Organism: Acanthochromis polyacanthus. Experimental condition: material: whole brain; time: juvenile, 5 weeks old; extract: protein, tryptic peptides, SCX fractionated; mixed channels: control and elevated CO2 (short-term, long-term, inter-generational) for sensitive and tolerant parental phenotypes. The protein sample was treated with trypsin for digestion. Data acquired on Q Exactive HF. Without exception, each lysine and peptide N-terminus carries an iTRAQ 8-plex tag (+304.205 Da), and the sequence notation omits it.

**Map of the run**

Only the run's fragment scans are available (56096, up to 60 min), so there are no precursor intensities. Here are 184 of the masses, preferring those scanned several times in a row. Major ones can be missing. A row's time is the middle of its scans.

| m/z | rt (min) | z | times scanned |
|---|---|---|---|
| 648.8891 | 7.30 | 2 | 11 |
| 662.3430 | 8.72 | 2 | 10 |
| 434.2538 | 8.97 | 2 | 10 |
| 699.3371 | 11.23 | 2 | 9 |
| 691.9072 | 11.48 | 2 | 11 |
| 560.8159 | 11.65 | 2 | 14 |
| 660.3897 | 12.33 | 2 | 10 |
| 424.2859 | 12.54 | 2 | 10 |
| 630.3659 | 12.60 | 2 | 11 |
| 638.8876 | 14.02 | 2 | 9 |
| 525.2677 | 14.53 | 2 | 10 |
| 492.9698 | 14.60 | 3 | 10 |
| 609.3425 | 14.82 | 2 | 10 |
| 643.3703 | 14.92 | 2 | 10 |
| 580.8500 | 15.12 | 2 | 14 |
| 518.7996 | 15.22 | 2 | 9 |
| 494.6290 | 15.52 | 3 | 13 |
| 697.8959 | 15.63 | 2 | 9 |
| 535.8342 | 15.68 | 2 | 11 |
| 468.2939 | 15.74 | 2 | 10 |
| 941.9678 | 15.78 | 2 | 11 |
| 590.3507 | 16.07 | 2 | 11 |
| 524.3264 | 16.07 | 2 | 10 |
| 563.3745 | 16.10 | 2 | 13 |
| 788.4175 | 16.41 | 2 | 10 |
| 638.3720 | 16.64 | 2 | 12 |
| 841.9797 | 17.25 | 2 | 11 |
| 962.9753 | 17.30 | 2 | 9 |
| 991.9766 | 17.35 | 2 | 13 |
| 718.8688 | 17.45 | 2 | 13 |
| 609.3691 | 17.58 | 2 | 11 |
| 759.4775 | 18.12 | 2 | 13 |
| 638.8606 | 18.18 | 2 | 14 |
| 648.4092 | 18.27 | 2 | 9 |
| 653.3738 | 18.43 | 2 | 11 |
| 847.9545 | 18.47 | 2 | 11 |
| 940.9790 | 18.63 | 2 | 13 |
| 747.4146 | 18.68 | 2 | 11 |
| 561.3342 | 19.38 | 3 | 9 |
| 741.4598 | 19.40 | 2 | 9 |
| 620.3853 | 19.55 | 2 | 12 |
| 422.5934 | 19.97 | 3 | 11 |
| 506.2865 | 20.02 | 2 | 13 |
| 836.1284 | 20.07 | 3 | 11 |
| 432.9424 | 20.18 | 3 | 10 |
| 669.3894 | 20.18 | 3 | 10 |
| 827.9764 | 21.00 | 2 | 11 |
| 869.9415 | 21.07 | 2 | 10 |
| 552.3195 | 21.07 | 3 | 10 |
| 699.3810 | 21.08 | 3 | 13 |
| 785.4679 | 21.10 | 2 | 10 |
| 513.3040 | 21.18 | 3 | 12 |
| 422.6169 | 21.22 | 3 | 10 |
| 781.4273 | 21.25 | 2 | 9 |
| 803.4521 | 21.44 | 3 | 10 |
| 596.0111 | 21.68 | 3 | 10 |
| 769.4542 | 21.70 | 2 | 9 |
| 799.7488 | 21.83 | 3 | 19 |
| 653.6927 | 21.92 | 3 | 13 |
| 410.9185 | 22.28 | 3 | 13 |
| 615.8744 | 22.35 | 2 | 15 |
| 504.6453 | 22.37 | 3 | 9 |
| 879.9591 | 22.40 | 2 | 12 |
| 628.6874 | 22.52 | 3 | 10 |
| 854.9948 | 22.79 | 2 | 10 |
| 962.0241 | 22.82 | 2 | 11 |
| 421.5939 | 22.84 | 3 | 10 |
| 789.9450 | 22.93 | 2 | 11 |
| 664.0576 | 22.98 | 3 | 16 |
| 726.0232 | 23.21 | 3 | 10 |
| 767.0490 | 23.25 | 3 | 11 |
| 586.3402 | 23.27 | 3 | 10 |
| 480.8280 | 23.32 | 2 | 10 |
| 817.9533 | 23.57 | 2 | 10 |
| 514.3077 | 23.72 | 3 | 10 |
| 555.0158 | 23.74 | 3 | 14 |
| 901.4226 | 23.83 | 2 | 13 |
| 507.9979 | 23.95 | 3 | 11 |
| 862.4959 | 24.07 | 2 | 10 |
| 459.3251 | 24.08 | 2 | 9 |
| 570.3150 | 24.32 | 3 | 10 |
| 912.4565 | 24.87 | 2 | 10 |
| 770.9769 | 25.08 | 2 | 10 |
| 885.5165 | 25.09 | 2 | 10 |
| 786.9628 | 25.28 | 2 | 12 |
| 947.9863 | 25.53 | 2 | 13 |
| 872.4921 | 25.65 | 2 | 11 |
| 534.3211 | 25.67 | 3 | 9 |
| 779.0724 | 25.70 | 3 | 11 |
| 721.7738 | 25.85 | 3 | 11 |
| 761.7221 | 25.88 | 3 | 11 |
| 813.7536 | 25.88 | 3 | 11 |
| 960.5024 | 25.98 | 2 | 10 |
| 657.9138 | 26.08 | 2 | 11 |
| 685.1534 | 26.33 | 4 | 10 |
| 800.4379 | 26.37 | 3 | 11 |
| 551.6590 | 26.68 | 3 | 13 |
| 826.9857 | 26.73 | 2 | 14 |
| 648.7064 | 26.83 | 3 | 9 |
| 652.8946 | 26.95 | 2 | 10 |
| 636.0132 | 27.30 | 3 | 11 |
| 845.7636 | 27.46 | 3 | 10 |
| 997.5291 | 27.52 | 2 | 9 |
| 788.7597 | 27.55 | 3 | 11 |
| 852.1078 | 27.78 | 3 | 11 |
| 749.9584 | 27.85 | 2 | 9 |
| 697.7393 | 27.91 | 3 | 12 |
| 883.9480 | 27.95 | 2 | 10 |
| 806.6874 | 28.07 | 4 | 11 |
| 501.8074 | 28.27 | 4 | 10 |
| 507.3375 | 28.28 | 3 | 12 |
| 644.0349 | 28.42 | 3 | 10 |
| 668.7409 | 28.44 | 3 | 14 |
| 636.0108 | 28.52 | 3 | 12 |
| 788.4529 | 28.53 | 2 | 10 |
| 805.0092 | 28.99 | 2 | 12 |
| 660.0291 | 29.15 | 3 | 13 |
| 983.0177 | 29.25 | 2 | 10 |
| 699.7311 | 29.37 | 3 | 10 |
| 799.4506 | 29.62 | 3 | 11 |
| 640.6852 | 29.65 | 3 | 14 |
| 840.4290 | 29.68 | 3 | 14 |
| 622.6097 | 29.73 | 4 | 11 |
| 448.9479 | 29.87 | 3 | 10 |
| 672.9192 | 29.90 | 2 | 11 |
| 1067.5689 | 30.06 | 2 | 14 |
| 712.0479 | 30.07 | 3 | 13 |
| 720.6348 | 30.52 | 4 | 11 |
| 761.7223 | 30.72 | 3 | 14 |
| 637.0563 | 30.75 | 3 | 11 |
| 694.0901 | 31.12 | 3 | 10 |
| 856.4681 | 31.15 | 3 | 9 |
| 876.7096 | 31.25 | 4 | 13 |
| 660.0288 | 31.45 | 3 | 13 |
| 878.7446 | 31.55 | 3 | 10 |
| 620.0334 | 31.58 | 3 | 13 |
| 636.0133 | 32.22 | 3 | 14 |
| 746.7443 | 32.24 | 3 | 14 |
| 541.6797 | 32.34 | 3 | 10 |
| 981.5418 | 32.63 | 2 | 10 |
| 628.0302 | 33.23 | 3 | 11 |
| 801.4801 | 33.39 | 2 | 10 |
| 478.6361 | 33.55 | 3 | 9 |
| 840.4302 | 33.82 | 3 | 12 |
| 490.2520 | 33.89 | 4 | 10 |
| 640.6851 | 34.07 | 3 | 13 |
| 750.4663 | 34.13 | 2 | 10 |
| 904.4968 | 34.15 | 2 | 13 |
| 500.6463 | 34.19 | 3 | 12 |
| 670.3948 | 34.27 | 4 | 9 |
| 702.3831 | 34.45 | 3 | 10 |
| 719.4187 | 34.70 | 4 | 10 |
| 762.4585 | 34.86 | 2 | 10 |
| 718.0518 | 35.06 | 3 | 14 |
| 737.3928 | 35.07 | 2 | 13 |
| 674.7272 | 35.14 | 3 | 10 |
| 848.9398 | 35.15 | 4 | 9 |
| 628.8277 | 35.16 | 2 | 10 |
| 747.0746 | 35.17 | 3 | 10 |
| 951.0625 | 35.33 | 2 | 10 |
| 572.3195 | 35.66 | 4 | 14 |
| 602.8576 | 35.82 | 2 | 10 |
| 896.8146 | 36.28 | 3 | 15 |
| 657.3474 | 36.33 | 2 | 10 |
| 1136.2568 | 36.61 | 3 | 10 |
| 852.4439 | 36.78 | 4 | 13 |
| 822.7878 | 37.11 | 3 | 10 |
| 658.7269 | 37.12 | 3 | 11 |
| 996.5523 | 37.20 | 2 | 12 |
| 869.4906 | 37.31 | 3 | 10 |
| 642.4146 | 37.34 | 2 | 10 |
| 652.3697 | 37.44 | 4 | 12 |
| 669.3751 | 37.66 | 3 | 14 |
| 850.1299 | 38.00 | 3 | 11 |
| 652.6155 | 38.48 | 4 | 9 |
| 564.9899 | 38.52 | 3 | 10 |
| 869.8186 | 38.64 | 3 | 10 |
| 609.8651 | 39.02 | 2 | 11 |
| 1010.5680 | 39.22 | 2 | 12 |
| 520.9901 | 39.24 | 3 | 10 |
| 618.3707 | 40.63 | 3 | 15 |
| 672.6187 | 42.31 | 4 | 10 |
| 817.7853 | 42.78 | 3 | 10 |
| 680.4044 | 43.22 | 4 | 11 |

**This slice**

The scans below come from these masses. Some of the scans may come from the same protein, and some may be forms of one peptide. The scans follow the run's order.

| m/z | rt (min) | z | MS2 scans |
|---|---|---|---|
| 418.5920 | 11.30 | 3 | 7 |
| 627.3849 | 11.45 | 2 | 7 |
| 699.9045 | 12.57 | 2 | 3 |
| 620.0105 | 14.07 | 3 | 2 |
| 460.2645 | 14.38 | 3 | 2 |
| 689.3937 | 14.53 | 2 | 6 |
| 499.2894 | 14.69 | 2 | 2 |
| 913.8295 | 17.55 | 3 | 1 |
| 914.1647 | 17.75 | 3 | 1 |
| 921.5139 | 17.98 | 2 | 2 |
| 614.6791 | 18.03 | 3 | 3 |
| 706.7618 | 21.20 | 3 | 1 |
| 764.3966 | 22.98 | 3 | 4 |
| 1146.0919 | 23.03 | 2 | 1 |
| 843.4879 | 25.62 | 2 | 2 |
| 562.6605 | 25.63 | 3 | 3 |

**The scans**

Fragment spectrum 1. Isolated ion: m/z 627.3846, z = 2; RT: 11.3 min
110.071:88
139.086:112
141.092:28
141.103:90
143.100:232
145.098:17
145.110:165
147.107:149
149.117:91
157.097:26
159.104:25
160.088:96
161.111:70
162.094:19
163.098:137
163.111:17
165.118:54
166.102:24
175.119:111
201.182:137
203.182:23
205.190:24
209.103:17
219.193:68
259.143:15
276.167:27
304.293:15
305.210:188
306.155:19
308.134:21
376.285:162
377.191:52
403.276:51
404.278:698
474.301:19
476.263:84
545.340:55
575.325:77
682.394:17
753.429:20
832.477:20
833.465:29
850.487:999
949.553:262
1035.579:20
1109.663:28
Fragment ions: 175.119 y(1) +R; 276.167 y(2) +T; 474.301 y(4) +VV; 545.340 y(5) +A; 682.394 y(6) +H; 753.429 y(7) +A; 850.487 y(8) +P; 404.278 b(1) +V; 259.143 y(2)-NH3; 832.477 y(8)-H2O; 833.465 y(8)-NH3; 376.285 a(1); 209.103 int. AH; 306.155 int. PAH; 377.191 int. PAHA; 476.263 int. PAHAV; 575.325 int. PAHAVV; 110.071 immonium H; 305.210 tag ion
Proposed sequence: VPAHAVVTR [99%]
From: Serotransferrin (A0A3Q1FJK2)

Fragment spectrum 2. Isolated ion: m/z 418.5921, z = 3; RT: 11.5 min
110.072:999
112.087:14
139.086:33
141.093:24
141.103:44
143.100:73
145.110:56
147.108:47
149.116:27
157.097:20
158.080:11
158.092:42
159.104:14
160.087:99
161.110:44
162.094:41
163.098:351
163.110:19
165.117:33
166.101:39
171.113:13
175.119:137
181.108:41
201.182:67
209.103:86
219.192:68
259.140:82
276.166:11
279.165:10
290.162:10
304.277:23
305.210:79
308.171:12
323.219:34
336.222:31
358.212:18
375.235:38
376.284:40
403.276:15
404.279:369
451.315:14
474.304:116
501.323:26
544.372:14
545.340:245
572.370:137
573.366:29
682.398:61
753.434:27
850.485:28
Same neutral mass as scan 1, at another charge and at about the same time. Shared peaks include that scan's b(1), y(1), y(2), y(4), y(5), y(6), y(7) and y(8).
Fragment ions: 175.119 y(1) +R; 276.166 y(2) +T; 375.235 y(3) +V; 474.304 y(4) +V; 545.340 y(5) +A; 682.398 y(6) +H; 753.434 y(7) +A; 850.485 y(8) +P; 404.279 b(1) +V; 572.370 b(3) +PA; 158.092 y(1)-NH3; 259.140 y(2)-NH3; 358.212 y(3)-NH3; 376.284 a(1); 544.372 a(3); 171.113 int. AV; 181.108 int. AH-CO; 209.103 int. AH; 308.171 int. HAV; 110.072 immonium H; 112.087 immonium R-NH3; 305.210 tag ion
Proposed sequence: VPAHAVVTR [99%]
From: Serotransferrin (A0A3Q1FJK2)

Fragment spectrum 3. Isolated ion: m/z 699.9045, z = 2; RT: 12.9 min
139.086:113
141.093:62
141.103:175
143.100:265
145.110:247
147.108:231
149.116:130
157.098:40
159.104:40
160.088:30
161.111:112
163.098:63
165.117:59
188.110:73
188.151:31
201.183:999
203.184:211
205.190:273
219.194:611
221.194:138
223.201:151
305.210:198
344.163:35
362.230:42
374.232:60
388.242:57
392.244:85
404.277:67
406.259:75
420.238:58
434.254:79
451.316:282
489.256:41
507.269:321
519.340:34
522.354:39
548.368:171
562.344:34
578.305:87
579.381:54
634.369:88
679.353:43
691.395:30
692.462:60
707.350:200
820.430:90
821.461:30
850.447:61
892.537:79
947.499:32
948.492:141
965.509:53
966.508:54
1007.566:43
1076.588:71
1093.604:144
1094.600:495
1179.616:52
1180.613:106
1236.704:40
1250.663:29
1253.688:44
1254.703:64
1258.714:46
Fragment ions: 451.316 y(1) +K; 579.381 y(2) +Q; 692.462 y(3) +L; 892.537 y(5) +AE; 1007.566 y(6) +D; 392.244 b(1) +S; 507.269 b(2) +D; 578.305 b(3) +A; 707.350 b(4) +E; 820.430 b(5) +L; 948.492 b(6) +Q; 562.344 y(2)-NH3; 489.256 b(2)-H2O; 679.353 a(4); 691.395 precursor-NH3 2+; 305.210 tag ion
Proposed sequence: SDAELQK [99%]
From: Serotransferrin (A0A3Q1FJK2)

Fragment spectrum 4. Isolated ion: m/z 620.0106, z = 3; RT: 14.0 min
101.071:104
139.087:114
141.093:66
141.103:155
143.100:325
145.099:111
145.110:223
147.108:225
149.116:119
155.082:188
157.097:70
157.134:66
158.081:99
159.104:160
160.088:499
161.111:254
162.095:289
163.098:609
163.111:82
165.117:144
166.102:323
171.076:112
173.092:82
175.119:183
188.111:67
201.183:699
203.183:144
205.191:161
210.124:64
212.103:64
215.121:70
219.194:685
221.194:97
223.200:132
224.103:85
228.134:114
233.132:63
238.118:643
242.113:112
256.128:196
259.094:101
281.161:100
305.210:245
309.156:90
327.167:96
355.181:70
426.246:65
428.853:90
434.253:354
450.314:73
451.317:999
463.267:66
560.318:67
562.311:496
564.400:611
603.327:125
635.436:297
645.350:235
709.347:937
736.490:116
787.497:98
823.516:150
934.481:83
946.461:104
Fragment ions: 451.317 y(1) +K; 564.400 y(2) +I; 635.436 y(3) +A; 736.490 y(4) +T; 823.516 y(5) +S; 434.253 b(1) +E; 562.311 b(2) +Q; 709.347 b(3) +M(+15.99); 645.350 b(3)-CH4SO; 946.461 b(6)-H2O; 238.118 int. PGT-H2O; 256.128 int. PGT; 327.167 int. PGTA; 101.071 immonium Q; 305.210 tag ion
Proposed sequence: EQM(+15.99)PGTASTAIK [99%]
From: Serotransferrin (A0A3Q1FJK2)

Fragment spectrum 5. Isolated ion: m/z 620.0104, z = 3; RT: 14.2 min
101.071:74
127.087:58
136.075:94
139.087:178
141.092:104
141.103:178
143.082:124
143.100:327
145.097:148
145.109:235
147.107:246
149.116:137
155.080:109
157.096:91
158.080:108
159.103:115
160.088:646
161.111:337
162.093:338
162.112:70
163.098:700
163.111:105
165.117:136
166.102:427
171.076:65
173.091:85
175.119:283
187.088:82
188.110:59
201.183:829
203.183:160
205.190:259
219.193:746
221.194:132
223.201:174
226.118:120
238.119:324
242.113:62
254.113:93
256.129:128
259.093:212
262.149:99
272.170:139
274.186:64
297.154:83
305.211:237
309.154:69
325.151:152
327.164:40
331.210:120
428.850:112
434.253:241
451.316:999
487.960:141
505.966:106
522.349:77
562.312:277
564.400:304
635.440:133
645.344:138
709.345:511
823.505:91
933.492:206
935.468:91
Same precursor as scan 4 and at about the same time. Shared peaks include scan 4's b(1), b(2), b(3), y(1), y(2) and y(3).
Fragment ions: 451.316 y(1) +K; 564.400 y(2) +I; 635.440 y(3) +A; 434.253 b(1) +E; 562.312 b(2) +Q; 709.345 b(3) +M(+15.99); 645.344 b(3)-CH4SO; 101.071 immonium Q; 305.211 tag ion
Proposed sequence: EQM(+15.99)PGTASTAIK [99%]
From: Serotransferrin (A0A3Q1FJK2)

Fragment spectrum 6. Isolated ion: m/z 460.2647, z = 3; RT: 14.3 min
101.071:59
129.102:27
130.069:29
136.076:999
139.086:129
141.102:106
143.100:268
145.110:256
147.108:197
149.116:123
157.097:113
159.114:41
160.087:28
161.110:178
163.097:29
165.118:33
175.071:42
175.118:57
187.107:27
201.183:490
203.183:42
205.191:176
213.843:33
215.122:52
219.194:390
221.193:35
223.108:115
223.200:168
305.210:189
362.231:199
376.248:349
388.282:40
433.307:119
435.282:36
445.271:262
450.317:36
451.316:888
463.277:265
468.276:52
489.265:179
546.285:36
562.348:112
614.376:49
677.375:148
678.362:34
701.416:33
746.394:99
Fragment ions: 451.316 y(1) +K; 614.376 y(2) +Y; 701.416 y(3) +S; 376.248 b(1) +A; 463.277 b(2) +S; 562.348 b(3) +V; 677.375 b(4) +D; 433.307 y(1)-H2O; 445.271 b(2)-H2O; 746.394 b(5)-H2O; 435.282 a(2); 159.114 int. SV-CO; 187.107 int. SV; 136.076 immonium Y; 305.210 tag ion
Proposed sequence: ASVDSYK at M+1 [99%]
From: Serotransferrin (A0A3Q1FJK2)

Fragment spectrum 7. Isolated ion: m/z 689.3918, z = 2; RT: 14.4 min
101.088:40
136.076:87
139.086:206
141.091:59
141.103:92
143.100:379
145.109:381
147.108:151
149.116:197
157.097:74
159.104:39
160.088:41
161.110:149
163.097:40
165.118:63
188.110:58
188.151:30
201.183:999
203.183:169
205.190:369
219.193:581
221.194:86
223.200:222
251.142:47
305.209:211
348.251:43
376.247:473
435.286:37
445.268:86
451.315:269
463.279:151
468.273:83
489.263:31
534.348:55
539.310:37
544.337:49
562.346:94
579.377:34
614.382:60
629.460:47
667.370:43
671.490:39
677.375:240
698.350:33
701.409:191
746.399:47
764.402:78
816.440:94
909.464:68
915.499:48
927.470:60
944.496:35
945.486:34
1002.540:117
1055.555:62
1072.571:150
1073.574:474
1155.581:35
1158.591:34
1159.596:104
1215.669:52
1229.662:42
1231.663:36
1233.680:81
Fragment ions: 451.315 y(1) +K; 614.382 y(2) +Y; 701.409 y(3) +S; 816.440 y(4) +D; 915.499 y(5) +V; 1002.540 y(6) +S; 376.247 b(1) +A; 463.279 b(2) +S; 562.346 b(3) +V; 677.375 b(4) +D; 764.402 b(5) +S; 927.470 b(6) +Y; 445.268 b(2)-H2O; 544.337 b(3)-H2O; 746.399 b(5)-H2O; 909.464 b(6)-H2O; 348.251 a(1); 435.286 a(2); 534.348 a(3); 136.076 immonium Y; 305.209 tag ion
Proposed sequence: ASVDSYK [99%]
From: Serotransferrin (A0A3Q1FJK2)

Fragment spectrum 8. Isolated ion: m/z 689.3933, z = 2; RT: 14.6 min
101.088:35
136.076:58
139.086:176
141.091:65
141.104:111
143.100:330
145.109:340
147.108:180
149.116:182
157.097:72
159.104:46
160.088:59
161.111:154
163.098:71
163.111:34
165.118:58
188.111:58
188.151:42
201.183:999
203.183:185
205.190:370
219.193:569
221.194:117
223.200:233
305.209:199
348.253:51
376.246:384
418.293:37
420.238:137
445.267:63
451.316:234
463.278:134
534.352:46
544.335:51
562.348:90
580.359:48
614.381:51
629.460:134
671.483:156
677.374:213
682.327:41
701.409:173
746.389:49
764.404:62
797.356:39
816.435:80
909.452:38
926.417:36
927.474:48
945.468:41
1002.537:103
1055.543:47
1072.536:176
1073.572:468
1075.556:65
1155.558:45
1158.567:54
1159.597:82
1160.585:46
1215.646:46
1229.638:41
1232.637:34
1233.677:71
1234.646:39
Same precursor as scan 7 and at about the same time. Recurring here: that scan's b(4), b(5), b(6), y(1), y(2), y(3), y(4) and y(6).
Fragment ions: 451.316 y(1) +K; 614.381 y(2) +Y; 701.409 y(3) +S; 816.435 y(4) +D; 1002.537 y(6) +SV; 376.246 b(1) +A; 463.278 b(2) +S; 562.348 b(3) +V; 677.374 b(4) +D; 764.404 b(5) +S; 927.474 b(6) +Y; 445.267 b(2)-H2O; 544.335 b(3)-H2O; 746.389 b(5)-H2O; 909.452 b(6)-H2O; 348.253 a(1); 534.352 a(3); 136.076 immonium Y; 305.209 tag ion
Proposed sequence: ASVDSYK [99%]
From: Serotransferrin (A0A3Q1FJK2)

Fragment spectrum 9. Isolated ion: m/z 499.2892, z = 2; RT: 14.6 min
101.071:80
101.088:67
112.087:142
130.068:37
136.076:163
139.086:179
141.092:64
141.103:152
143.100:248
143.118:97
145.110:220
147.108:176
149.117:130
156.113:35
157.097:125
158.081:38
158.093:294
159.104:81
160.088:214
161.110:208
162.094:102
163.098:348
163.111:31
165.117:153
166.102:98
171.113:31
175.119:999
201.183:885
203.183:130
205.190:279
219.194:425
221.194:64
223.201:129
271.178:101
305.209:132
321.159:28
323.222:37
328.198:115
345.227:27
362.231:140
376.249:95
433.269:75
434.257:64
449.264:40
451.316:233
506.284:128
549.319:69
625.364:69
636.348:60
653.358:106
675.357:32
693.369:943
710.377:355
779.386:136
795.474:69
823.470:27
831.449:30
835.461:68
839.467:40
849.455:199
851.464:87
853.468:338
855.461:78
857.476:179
Fragment ions: 175.119 y(1) +R; 345.227 y(3) +GI; 549.319 y(5) +GF; 636.348 y(6) +S; 362.231 b(1) +G; 449.264 b(2) +S; 506.284 b(3) +G; 653.358 b(4) +F; 710.377 b(5) +G; 823.470 b(6) +I; 158.093 y(1)-NH3; 271.178 y(2)-NH3; 328.198 y(3)-NH3; 625.364 a(4); 112.087 immonium R-NH3
Proposed sequence: GSGFGIR [99%]
From: Serotransferrin (A0A3Q1FJK2)

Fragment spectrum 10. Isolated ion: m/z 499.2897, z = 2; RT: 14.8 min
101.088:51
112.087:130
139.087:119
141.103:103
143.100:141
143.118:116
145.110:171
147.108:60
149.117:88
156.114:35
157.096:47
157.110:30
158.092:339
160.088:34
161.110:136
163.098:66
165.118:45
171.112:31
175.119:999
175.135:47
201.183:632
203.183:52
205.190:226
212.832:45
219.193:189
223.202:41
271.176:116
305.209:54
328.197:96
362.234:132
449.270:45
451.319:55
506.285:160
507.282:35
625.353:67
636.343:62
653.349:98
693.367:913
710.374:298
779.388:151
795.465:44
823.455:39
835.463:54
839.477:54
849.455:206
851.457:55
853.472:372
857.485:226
The same precursor as scan 9 and at about the same time. The peaks in common include scan 9's b(1), b(2), b(3), b(4), b(5), b(6), y(1) and y(6).
Fragment ions: 175.119 y(1) +R; 636.343 y(6); 362.234 b(1) +G; 449.270 b(2) +S; 506.285 b(3) +G; 653.349 b(4) +F; 710.374 b(5) +G; 823.455 b(6) +I; 158.092 y(1)-NH3; 271.176 y(2)-NH3; 328.197 y(3)-NH3; 795.465 a(6); 112.087 immonium R-NH3; 305.209 tag ion
Proposed sequence: GSGFGIR [99%]
From: Serotransferrin (A0A3Q1FJK2)

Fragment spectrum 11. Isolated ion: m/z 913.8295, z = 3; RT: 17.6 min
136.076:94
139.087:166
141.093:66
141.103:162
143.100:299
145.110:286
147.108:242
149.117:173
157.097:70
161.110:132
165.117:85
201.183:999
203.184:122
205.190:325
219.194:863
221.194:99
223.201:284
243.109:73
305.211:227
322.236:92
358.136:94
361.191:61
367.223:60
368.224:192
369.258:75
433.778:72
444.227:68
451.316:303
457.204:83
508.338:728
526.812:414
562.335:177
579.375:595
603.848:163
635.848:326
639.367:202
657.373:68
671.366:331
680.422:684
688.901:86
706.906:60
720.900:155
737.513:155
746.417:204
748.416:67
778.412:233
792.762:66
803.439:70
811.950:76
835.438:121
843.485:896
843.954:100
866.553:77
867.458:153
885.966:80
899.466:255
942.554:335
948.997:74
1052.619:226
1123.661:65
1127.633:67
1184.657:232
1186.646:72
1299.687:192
Fragment ions: 451.316 y(1) +K; 508.338 y(2) +G; 579.375 y(3) +A; 680.422 y(4) +T; 843.485 y(5) +Y; 942.554 y(6) +V; 1127.633 y(8) +GQ; 1184.657 y(9) +G; 1299.687 y(10) +D; 737.513 b(1) +K; 369.258 b(1) 2+; 866.553 b(2) +E; 433.778 b(2) 2+; 1052.619 b(4) +AD; 526.812 b(4) 2+; 1123.661 b(5) +A; 562.335 b(5) 2+; 635.848 b(6) 2+ +M(+15.99); 671.366 b(7) 2+ +A; 720.900 b(8) 2+ +V; 778.412 b(9) 2+ +D; 835.438 b(11) 2+ +GG; 899.466 b(12) 2+ +Q; 948.997 b(13) 2+ +V; 243.109 int. GGQ; 358.136 int. DGGQ; 136.076 immonium Y; 305.211 tag ion
Proposed sequence: KEADAM(+15.99)AVDGGQVYTAGK [99%]
From: Serotransferrin (A0A3Q1FJK2)

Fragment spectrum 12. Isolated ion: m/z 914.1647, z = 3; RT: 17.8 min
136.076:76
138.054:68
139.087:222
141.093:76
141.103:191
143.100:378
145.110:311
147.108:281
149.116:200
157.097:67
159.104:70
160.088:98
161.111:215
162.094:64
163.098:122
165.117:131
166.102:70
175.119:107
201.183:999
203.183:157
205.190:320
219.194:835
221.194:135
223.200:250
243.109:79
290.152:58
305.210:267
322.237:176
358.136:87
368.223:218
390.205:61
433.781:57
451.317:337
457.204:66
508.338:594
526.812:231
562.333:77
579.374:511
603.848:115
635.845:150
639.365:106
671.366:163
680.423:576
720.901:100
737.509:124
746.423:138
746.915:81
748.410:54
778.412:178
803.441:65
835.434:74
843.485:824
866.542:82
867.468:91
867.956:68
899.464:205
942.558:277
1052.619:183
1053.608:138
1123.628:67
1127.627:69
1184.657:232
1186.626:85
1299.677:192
Fragment ions: 451.317 y(1) +K; 508.338 y(2) +G; 579.374 y(3) +A; 680.423 y(4) +T; 843.485 y(5) +Y; 942.558 y(6) +V; 1127.627 y(8) +GQ; 1184.657 y(9) +G; 1299.677 y(10) +D; 737.509 b(1) +K; 433.781 b(2) 2+ +E; 1052.619 b(4) +AD; 526.812 b(4) 2+; 562.333 b(5) 2+ +A; 635.845 b(6) 2+ +M(+15.99); 671.366 b(7) 2+ +A; 720.901 b(8) 2+ +V; 778.412 b(9) 2+ +D; 835.434 b(11) 2+ +GG; 899.464 b(12) 2+ +Q; 243.109 int. GGQ; 358.136 int. DGGQ; 136.076 immonium Y; 305.210 tag ion
Proposed sequence: KEADAM(+15.99)AVDGGQVYTAGK at M+1 [99%]
From: Serotransferrin (A0A3Q1FJK2)

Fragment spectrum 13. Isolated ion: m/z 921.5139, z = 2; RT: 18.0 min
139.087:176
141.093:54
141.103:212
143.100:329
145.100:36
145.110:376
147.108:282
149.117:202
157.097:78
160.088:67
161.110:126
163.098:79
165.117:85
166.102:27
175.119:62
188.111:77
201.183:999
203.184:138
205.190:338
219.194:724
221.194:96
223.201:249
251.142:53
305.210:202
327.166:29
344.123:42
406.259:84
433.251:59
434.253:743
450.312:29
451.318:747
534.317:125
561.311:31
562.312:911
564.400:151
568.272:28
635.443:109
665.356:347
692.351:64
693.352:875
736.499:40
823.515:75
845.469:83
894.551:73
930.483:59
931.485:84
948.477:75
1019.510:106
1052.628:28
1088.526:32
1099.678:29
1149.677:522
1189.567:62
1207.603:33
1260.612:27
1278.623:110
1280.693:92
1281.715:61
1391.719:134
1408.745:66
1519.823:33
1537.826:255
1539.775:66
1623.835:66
Relative to scan 5, the neutral mass is about 16.00 Da lighter. The peaks in common include that scan's b(1), b(2), y(1), y(2) and y(3). Moved by the same mass: that scan's b(3) to 693.352.
Fragment ions: 451.318 y(1) +K; 564.400 y(2) +I; 635.443 y(3) +A; 823.515 y(5) +ST; 894.551 y(6) +A; 1052.628 y(8) +GT; 1149.677 y(9) +P; 1280.693 y(10) +M; 434.253 b(1) +E; 562.312 b(2) +Q; 693.352 b(3) +M; 948.477 b(6) +PGT; 1019.510 b(7) +A; 1207.603 b(9) +ST; 1278.623 b(10) +A; 1391.719 b(11) +I; 1088.526 b(8)-H2O; 1189.567 b(9)-H2O; 1260.612 b(10)-H2O; 406.259 a(1); 534.317 a(2); 665.356 a(3); 327.166 int. PGTA; 305.210 tag ion
Proposed sequence: EQMPGTASTAIK [99%]
From: Serotransferrin (A0A3Q1FJK2)

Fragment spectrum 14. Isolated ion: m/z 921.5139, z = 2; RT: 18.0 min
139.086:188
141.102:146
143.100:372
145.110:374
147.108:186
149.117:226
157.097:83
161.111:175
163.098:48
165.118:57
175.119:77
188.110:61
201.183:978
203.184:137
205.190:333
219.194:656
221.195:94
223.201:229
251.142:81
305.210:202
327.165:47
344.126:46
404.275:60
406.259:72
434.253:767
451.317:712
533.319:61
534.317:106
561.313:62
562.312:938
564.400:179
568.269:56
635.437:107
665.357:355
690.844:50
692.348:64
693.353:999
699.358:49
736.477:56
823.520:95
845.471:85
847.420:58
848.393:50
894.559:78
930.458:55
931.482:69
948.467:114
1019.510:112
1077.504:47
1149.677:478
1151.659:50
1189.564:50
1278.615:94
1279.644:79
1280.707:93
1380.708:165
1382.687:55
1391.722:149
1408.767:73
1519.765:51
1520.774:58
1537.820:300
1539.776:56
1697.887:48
Same precursor as scan 13 and at about the same time. Recurring here: that scan's b(11), y(1), y(2), y(3), y(5), y(6), y(9) and y(10).
Fragment ions: 451.317 y(1) +K; 564.400 y(2) +I; 635.437 y(3) +A; 736.477 y(4) +T; 823.520 y(5) +S; 894.559 y(6) +A; 1149.677 y(9) +PGT; 1280.707 y(10) +M; 1408.767 y(11) +Q; 434.253 b(1) +E; 562.312 b(2) +Q; 693.353 b(3) +M; 847.420 b(5) +PG; 948.467 b(6) +T; 1019.510 b(7) +A; 1278.615 b(10) +STA; 1391.722 b(11) +I; 930.458 b(6)-H2O; 1189.564 b(9)-H2O; 406.259 a(1); 534.317 a(2); 665.357 a(3); 327.165 int. PGTA; 305.210 tag ion
Proposed sequence: EQMPGTASTAIK [99%]
From: Serotransferrin (A0A3Q1FJK2)

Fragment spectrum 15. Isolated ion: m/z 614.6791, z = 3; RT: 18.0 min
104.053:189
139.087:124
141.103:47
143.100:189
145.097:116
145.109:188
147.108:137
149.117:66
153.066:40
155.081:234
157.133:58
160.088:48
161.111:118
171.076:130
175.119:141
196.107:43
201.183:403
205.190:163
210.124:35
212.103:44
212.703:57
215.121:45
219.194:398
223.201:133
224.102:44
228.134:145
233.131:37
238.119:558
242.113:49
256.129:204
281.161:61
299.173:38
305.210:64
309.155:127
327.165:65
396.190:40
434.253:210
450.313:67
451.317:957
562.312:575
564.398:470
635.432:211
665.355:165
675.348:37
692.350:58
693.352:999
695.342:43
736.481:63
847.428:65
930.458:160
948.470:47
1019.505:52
Same neutral mass as scan 13, in a different charge state and at about the same time. Shared peaks include that scan's b(1), b(2), b(3), b(6), b(7), y(1), y(2) and y(3).
Fragment ions: 451.317 y(1) +K; 564.398 y(2) +I; 635.432 y(3) +A; 736.481 y(4) +T; 434.253 b(1) +E; 562.312 b(2) +Q; 693.352 b(3) +M; 847.428 b(5) +PG; 948.470 b(6) +T; 1019.505 b(7) +A; 675.348 b(3)-H2O; 930.458 b(6)-H2O; 665.355 a(3); 155.081 int. PG; 238.119 int. PGT-H2O; 256.129 int. PGT; 327.165 int. PGTA; 104.053 immonium M; 305.210 tag ion
Proposed sequence: EQMPGTASTAIK [99%]
From: Serotransferrin (A0A3Q1FJK2)

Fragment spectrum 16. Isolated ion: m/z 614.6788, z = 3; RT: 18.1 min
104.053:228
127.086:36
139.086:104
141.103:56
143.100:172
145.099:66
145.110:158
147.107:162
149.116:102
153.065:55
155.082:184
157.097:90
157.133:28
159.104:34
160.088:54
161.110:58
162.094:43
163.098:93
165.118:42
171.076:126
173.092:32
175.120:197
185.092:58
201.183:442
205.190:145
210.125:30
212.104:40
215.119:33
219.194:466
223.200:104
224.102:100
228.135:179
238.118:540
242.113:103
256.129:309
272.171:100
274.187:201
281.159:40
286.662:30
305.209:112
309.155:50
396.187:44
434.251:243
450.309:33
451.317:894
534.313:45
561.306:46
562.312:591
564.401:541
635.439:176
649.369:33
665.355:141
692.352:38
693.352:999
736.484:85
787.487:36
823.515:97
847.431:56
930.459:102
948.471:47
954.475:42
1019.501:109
The same precursor as scan 15 and at about the same time. Recurring here: scan 15's b(3), b(5), b(6), b(7), y(1), y(2), y(3) and y(4).
Fragment ions: 451.317 y(1) +K; 564.401 y(2) +I; 635.439 y(3) +A; 736.484 y(4) +T; 823.515 y(5) +S; 434.251 b(1) +E; 562.312 b(2) +Q; 693.352 b(3) +M; 847.431 b(5) +PG; 948.471 b(6) +T; 1019.501 b(7) +A; 274.187 y(2)-NH3 2+; 930.459 b(6)-H2O; 534.313 a(2); 665.355 a(3); 127.086 int. PG-CO; 155.082 int. PG; 173.092 int. TA; 238.118 int. PGT-H2O; 256.129 int. PGT; 104.053 immonium M; 305.209 tag ion
Proposed sequence: EQMPGTASTAIK [99%]
From: Serotransferrin (A0A3Q1FJK2)

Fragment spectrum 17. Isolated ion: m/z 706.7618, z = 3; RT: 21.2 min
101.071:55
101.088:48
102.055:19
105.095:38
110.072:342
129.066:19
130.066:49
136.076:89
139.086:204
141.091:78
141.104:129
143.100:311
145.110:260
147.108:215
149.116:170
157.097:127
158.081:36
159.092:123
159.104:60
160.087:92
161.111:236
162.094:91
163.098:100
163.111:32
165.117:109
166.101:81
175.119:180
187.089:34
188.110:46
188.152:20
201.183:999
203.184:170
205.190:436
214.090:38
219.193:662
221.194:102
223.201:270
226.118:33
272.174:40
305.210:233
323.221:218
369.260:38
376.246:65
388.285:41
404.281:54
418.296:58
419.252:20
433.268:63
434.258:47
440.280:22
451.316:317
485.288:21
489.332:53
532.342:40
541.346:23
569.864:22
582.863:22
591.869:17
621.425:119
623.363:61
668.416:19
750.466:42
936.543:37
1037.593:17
Fragment ions: 451.316 y(1) +K; 621.425 y(3) +GL; 750.466 y(4) +E; 936.543 y(5) +W; 1037.593 y(6) +T; 369.260 b(1) 2+ +K; 541.346 b(5) 2+; 591.869 b(6) 2+ +T; 532.342 b(5)-H2O 2+; 582.863 b(6)-H2O 2+; 102.055 immonium E; 159.092 immonium W; 305.210 tag ion
Proposed sequence: KSSGLTWEGLK [90%]
From: Serotransferrin (A0A3Q1FJK2)

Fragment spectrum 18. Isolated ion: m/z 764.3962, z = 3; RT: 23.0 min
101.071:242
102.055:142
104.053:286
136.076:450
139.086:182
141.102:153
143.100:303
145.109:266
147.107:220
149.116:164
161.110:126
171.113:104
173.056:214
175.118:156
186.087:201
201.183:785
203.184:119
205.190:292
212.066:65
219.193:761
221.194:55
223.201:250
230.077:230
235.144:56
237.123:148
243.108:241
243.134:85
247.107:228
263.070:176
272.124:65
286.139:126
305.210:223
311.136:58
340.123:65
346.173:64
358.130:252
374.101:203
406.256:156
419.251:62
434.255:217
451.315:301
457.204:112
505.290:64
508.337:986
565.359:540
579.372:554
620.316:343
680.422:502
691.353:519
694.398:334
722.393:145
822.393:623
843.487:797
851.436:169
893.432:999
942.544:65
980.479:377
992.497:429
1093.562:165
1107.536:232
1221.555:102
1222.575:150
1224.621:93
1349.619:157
Relative to scan 11, this peptide measures about 448.30 Da lighter. Recurring here: scan 11's y(1), y(2), y(3), y(4), y(5) and y(6).
Fragment ions: 451.315 y(1) +K; 508.337 y(2) +G; 579.372 y(3) +A; 680.422 y(4) +T; 843.487 y(5) +Y; 942.544 y(6) +V; 434.255 b(1) +E; 505.290 b(2) +A; 620.316 b(3) +D; 691.353 b(4) +A; 822.393 b(5) +M; 893.432 b(6) +A; 992.497 b(7) +V; 1107.536 b(8) +D; 1221.555 b(10) +GG; 1349.619 b(11) +Q; 406.256 a(1); 171.113 int. AV; 173.056 int. DG; 186.087 int. GQ; 230.077 int. DGG; 243.108 int. GGQ; 272.124 int. VDG; 286.139 int. AVD; 101.071 immonium Q; 102.055 immonium E; 104.053 immonium M; 136.076 immonium Y; 305.210 tag ion
Proposed sequence: EADAMAVDGGQVYTAGK [99%]
From: Serotransferrin (A0A3Q1FJK2)

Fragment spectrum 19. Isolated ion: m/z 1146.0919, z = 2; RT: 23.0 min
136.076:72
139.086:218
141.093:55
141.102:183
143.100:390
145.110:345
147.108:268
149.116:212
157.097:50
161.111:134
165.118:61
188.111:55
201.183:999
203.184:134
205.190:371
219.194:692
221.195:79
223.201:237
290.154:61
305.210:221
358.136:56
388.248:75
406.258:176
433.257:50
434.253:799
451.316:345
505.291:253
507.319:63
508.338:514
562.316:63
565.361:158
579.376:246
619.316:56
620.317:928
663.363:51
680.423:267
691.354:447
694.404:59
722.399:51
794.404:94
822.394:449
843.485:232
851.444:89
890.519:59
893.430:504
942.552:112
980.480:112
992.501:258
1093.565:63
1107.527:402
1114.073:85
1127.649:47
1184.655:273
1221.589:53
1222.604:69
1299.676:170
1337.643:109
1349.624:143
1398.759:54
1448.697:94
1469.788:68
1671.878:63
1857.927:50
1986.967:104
Same neutral mass as scan 18, at another charge and at about the same time. The peaks in common include scan 18's b(8), b(11), y(1), y(2), y(3), y(4), y(5) and y(6).
Fragment ions: 451.316 y(1) +K; 508.338 y(2) +G; 579.376 y(3) +A; 680.423 y(4) +T; 843.485 y(5) +Y; 942.552 y(6) +V; 1184.655 y(9) +GGQ; 1299.676 y(10) +D; 1398.759 y(11) +V; 1469.788 y(12) +A; 1671.878 y(14) +AM; 1857.927 y(16) +AD; 434.253 b(1) +E; 505.291 b(2) +A; 620.317 b(3) +D; 691.354 b(4) +A; 822.394 b(5) +M; 893.430 b(6) +A; 992.501 b(7) +V; 1107.527 b(8) +D; 1349.624 b(11) +GGQ; 1448.697 b(12) +V; 406.258 a(1); 663.363 a(4); 794.404 a(5); 358.136 int. DGGQ; 136.076 immonium Y; 305.210 tag ion
Proposed sequence: EADAMAVDGGQVYTAGK [99%]
From: Serotransferrin (A0A3Q1FJK2)

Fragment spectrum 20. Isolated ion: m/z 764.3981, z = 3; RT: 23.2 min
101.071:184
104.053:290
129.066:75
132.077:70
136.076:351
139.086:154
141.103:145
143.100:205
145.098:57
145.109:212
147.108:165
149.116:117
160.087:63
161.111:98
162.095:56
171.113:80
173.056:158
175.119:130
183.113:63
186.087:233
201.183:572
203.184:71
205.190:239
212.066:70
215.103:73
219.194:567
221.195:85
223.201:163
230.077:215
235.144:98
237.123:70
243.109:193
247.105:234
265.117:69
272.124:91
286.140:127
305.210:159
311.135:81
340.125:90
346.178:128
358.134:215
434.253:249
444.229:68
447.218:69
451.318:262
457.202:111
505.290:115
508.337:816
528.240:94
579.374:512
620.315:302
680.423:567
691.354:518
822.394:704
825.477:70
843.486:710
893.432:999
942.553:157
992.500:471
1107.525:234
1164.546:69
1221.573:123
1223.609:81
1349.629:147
Same neutral mass as scan 19, in a different charge state and at about the same time. Shared peaks include scan 19's b(8), b(11), y(1), y(2), y(3), y(4), y(5) and y(6).
Fragment ions: 451.318 y(1) +K; 508.337 y(2) +G; 579.374 y(3) +A; 680.423 y(4) +T; 843.486 y(5) +Y; 942.553 y(6) +V; 434.253 b(1) +E; 505.290 b(2) +A; 620.315 b(3) +D; 691.354 b(4) +A; 822.394 b(5) +M; 893.432 b(6) +A; 992.500 b(7) +V; 1107.525 b(8) +D; 1164.546 b(9) +G; 1221.573 b(10) +G; 1349.629 b(11) +Q; 825.477 y(5)-H2O; 129.066 int. AG; 171.113 int. AV; 173.056 int. DG; 186.087 int. GQ; 215.103 int. VD; 230.077 int. DGG; 237.123 int. YT-CO; 243.109 int. GGQ; 247.105 int. YT-H2O; 265.117 int. YT; 272.124 int. VDG; 286.140 int. AVD; 358.134 int. DGGQ; 101.071 immonium Q; 104.053 immonium M; 136.076 immonium Y; 305.210 tag ion
Proposed sequence: EADAMAVDGGQVYTAGK [99%]
From: Serotransferrin (A0A3Q1FJK2)

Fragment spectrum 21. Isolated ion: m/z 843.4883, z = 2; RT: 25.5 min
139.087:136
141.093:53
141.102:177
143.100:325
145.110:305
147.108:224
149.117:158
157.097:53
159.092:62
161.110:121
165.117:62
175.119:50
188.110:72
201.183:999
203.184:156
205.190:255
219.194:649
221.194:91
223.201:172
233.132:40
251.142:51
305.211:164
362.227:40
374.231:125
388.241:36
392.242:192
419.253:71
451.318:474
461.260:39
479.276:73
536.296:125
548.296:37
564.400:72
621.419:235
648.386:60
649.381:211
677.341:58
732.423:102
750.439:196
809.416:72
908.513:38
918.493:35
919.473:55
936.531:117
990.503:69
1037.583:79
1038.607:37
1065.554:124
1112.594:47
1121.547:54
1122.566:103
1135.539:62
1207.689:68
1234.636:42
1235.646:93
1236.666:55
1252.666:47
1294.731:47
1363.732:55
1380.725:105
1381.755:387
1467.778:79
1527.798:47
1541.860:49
Against scan 17, the neutral mass is about 432.30 Da lighter. Recurring here: scan 17's y(1), y(3), y(5) and y(6).
Fragment ions: 451.318 y(1) +K; 564.400 y(2) +L; 621.419 y(3) +G; 936.531 y(5) +WE; 1037.583 y(6) +T; 1207.689 y(8) +GL; 1294.731 y(9) +S; 392.242 b(1) +S; 479.276 b(2) +S; 536.296 b(3) +G; 649.381 b(4) +L; 750.439 b(5) +T; 1065.554 b(7) +WE; 1122.566 b(8) +G; 1235.646 b(9) +L; 461.260 b(2)-H2O; 732.423 b(5)-H2O; 918.493 b(6)-H2O; 159.092 immonium W; 305.211 tag ion
Proposed sequence: SSGLTWEGLK [99%]
From: Serotransferrin (A0A3Q1FJK2)

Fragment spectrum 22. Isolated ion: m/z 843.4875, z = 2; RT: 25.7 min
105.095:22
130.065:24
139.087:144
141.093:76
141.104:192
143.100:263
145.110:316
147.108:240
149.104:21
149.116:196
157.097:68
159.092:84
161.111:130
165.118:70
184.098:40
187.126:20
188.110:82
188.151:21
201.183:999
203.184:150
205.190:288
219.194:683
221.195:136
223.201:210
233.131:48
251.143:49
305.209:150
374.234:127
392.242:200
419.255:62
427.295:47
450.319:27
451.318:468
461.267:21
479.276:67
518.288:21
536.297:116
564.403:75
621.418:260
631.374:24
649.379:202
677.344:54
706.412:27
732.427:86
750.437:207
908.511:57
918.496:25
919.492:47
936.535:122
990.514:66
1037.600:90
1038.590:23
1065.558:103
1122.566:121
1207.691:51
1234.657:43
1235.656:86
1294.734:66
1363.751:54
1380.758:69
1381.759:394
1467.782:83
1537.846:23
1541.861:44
Same precursor as scan 21 and at about the same time. Recurring here: that scan's b(9), y(1), y(2), y(3), y(5), y(6), y(8) and y(9).
Fragment ions: 451.318 y(1) +K; 564.403 y(2) +L; 621.418 y(3) +G; 936.535 y(5) +WE; 1037.600 y(6) +T; 1207.691 y(8) +GL; 1294.734 y(9) +S; 392.242 b(1) +S; 479.276 b(2) +S; 536.297 b(3) +G; 649.379 b(4) +L; 750.437 b(5) +T; 1065.558 b(7) +WE; 1122.566 b(8) +G; 1235.656 b(9) +L; 461.267 b(2)-H2O; 518.288 b(3)-H2O; 631.374 b(4)-H2O; 732.427 b(5)-H2O; 918.496 b(6)-H2O; 159.092 immonium W
Proposed sequence: SSGLTWEGLK [99%]
From: Serotransferrin (A0A3Q1FJK2)

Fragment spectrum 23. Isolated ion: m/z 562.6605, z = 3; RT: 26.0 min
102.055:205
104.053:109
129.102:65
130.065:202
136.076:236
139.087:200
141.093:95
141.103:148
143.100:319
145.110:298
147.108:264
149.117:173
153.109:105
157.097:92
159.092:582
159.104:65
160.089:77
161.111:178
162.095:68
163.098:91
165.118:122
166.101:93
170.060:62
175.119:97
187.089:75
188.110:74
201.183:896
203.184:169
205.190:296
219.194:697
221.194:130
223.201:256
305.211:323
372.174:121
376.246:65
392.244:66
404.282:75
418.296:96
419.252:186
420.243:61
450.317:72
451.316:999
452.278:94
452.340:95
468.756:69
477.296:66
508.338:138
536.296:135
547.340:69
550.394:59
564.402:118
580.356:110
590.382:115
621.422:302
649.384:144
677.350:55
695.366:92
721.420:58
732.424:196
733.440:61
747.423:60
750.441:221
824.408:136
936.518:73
The same neutral mass as scan 22, in a different charge state and at about the same time. Recurring here: that scan's b(1), b(3), b(4), b(5), y(1), y(2) and y(3).
Fragment ions: 451.316 y(1) +K; 564.402 y(2) +L; 621.422 y(3) +G; 392.244 b(1) +S; 536.296 b(3) +SG; 649.384 b(4) +L; 750.441 b(5) +T; 936.518 b(6) +W; 733.440 y(4)-NH3; 732.424 b(5)-H2O; 102.055 immonium E; 159.092 immonium W; 305.211 tag ion
Proposed sequence: SSGLTWEGLK [99%]
From: Serotransferrin (A0A3Q1FJK2)

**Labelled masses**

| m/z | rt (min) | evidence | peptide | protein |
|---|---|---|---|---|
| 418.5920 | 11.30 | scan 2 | VPAHAVVTR | Serotransferrin (A0A3Q1FJK2) |
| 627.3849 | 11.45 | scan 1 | VPAHAVVTR | Serotransferrin (A0A3Q1FJK2) |
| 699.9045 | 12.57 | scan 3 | SDAELQK | Serotransferrin (A0A3Q1FJK2) |
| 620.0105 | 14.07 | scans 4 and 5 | EQM(+15.99)PGTASTAIK | Serotransferrin (A0A3Q1FJK2) |
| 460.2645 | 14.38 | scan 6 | ASVDSYK at M+1 | Serotransferrin (A0A3Q1FJK2) |
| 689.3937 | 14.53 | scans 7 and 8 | ASVDSYK | Serotransferrin (A0A3Q1FJK2) |
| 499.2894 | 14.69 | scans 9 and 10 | GSGFGIR | Serotransferrin (A0A3Q1FJK2) |
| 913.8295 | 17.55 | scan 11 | KEADAM(+15.99)AVDGGQVYTAGK | Serotransferrin (A0A3Q1FJK2) |
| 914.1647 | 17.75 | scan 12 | KEADAM(+15.99)AVDGGQVYTAGK at M+1 | Serotransferrin (A0A3Q1FJK2) |
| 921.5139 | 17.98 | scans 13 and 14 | EQMPGTASTAIK | Serotransferrin (A0A3Q1FJK2) |
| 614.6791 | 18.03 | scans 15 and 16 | EQMPGTASTAIK | Serotransferrin (A0A3Q1FJK2) |
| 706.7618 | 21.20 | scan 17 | KSSGLTWEGLK | Serotransferrin (A0A3Q1FJK2) |
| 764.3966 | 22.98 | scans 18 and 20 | EADAMAVDGGQVYTAGK | Serotransferrin (A0A3Q1FJK2) |
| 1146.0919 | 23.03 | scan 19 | EADAMAVDGGQVYTAGK | Serotransferrin (A0A3Q1FJK2) |
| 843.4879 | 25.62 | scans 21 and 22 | SSGLTWEGLK | Serotransferrin (A0A3Q1FJK2) |
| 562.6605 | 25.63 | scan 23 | SSGLTWEGLK | Serotransferrin (A0A3Q1FJK2) |

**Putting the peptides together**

- Scans 1, 2, 3, 4, 5, 6, 7, 8, 9, 10, 11, 12, 13, 14, 15, 16, 17, 18, 19, 20, 21, 22 and 23: 9 peptides of Serotransferrin (A0A3Q1FJK2). These scans cover residues 31-37, 113-119, 241-247, 254-262, 330-341, 387-404 and 438-448 of its 699 residues.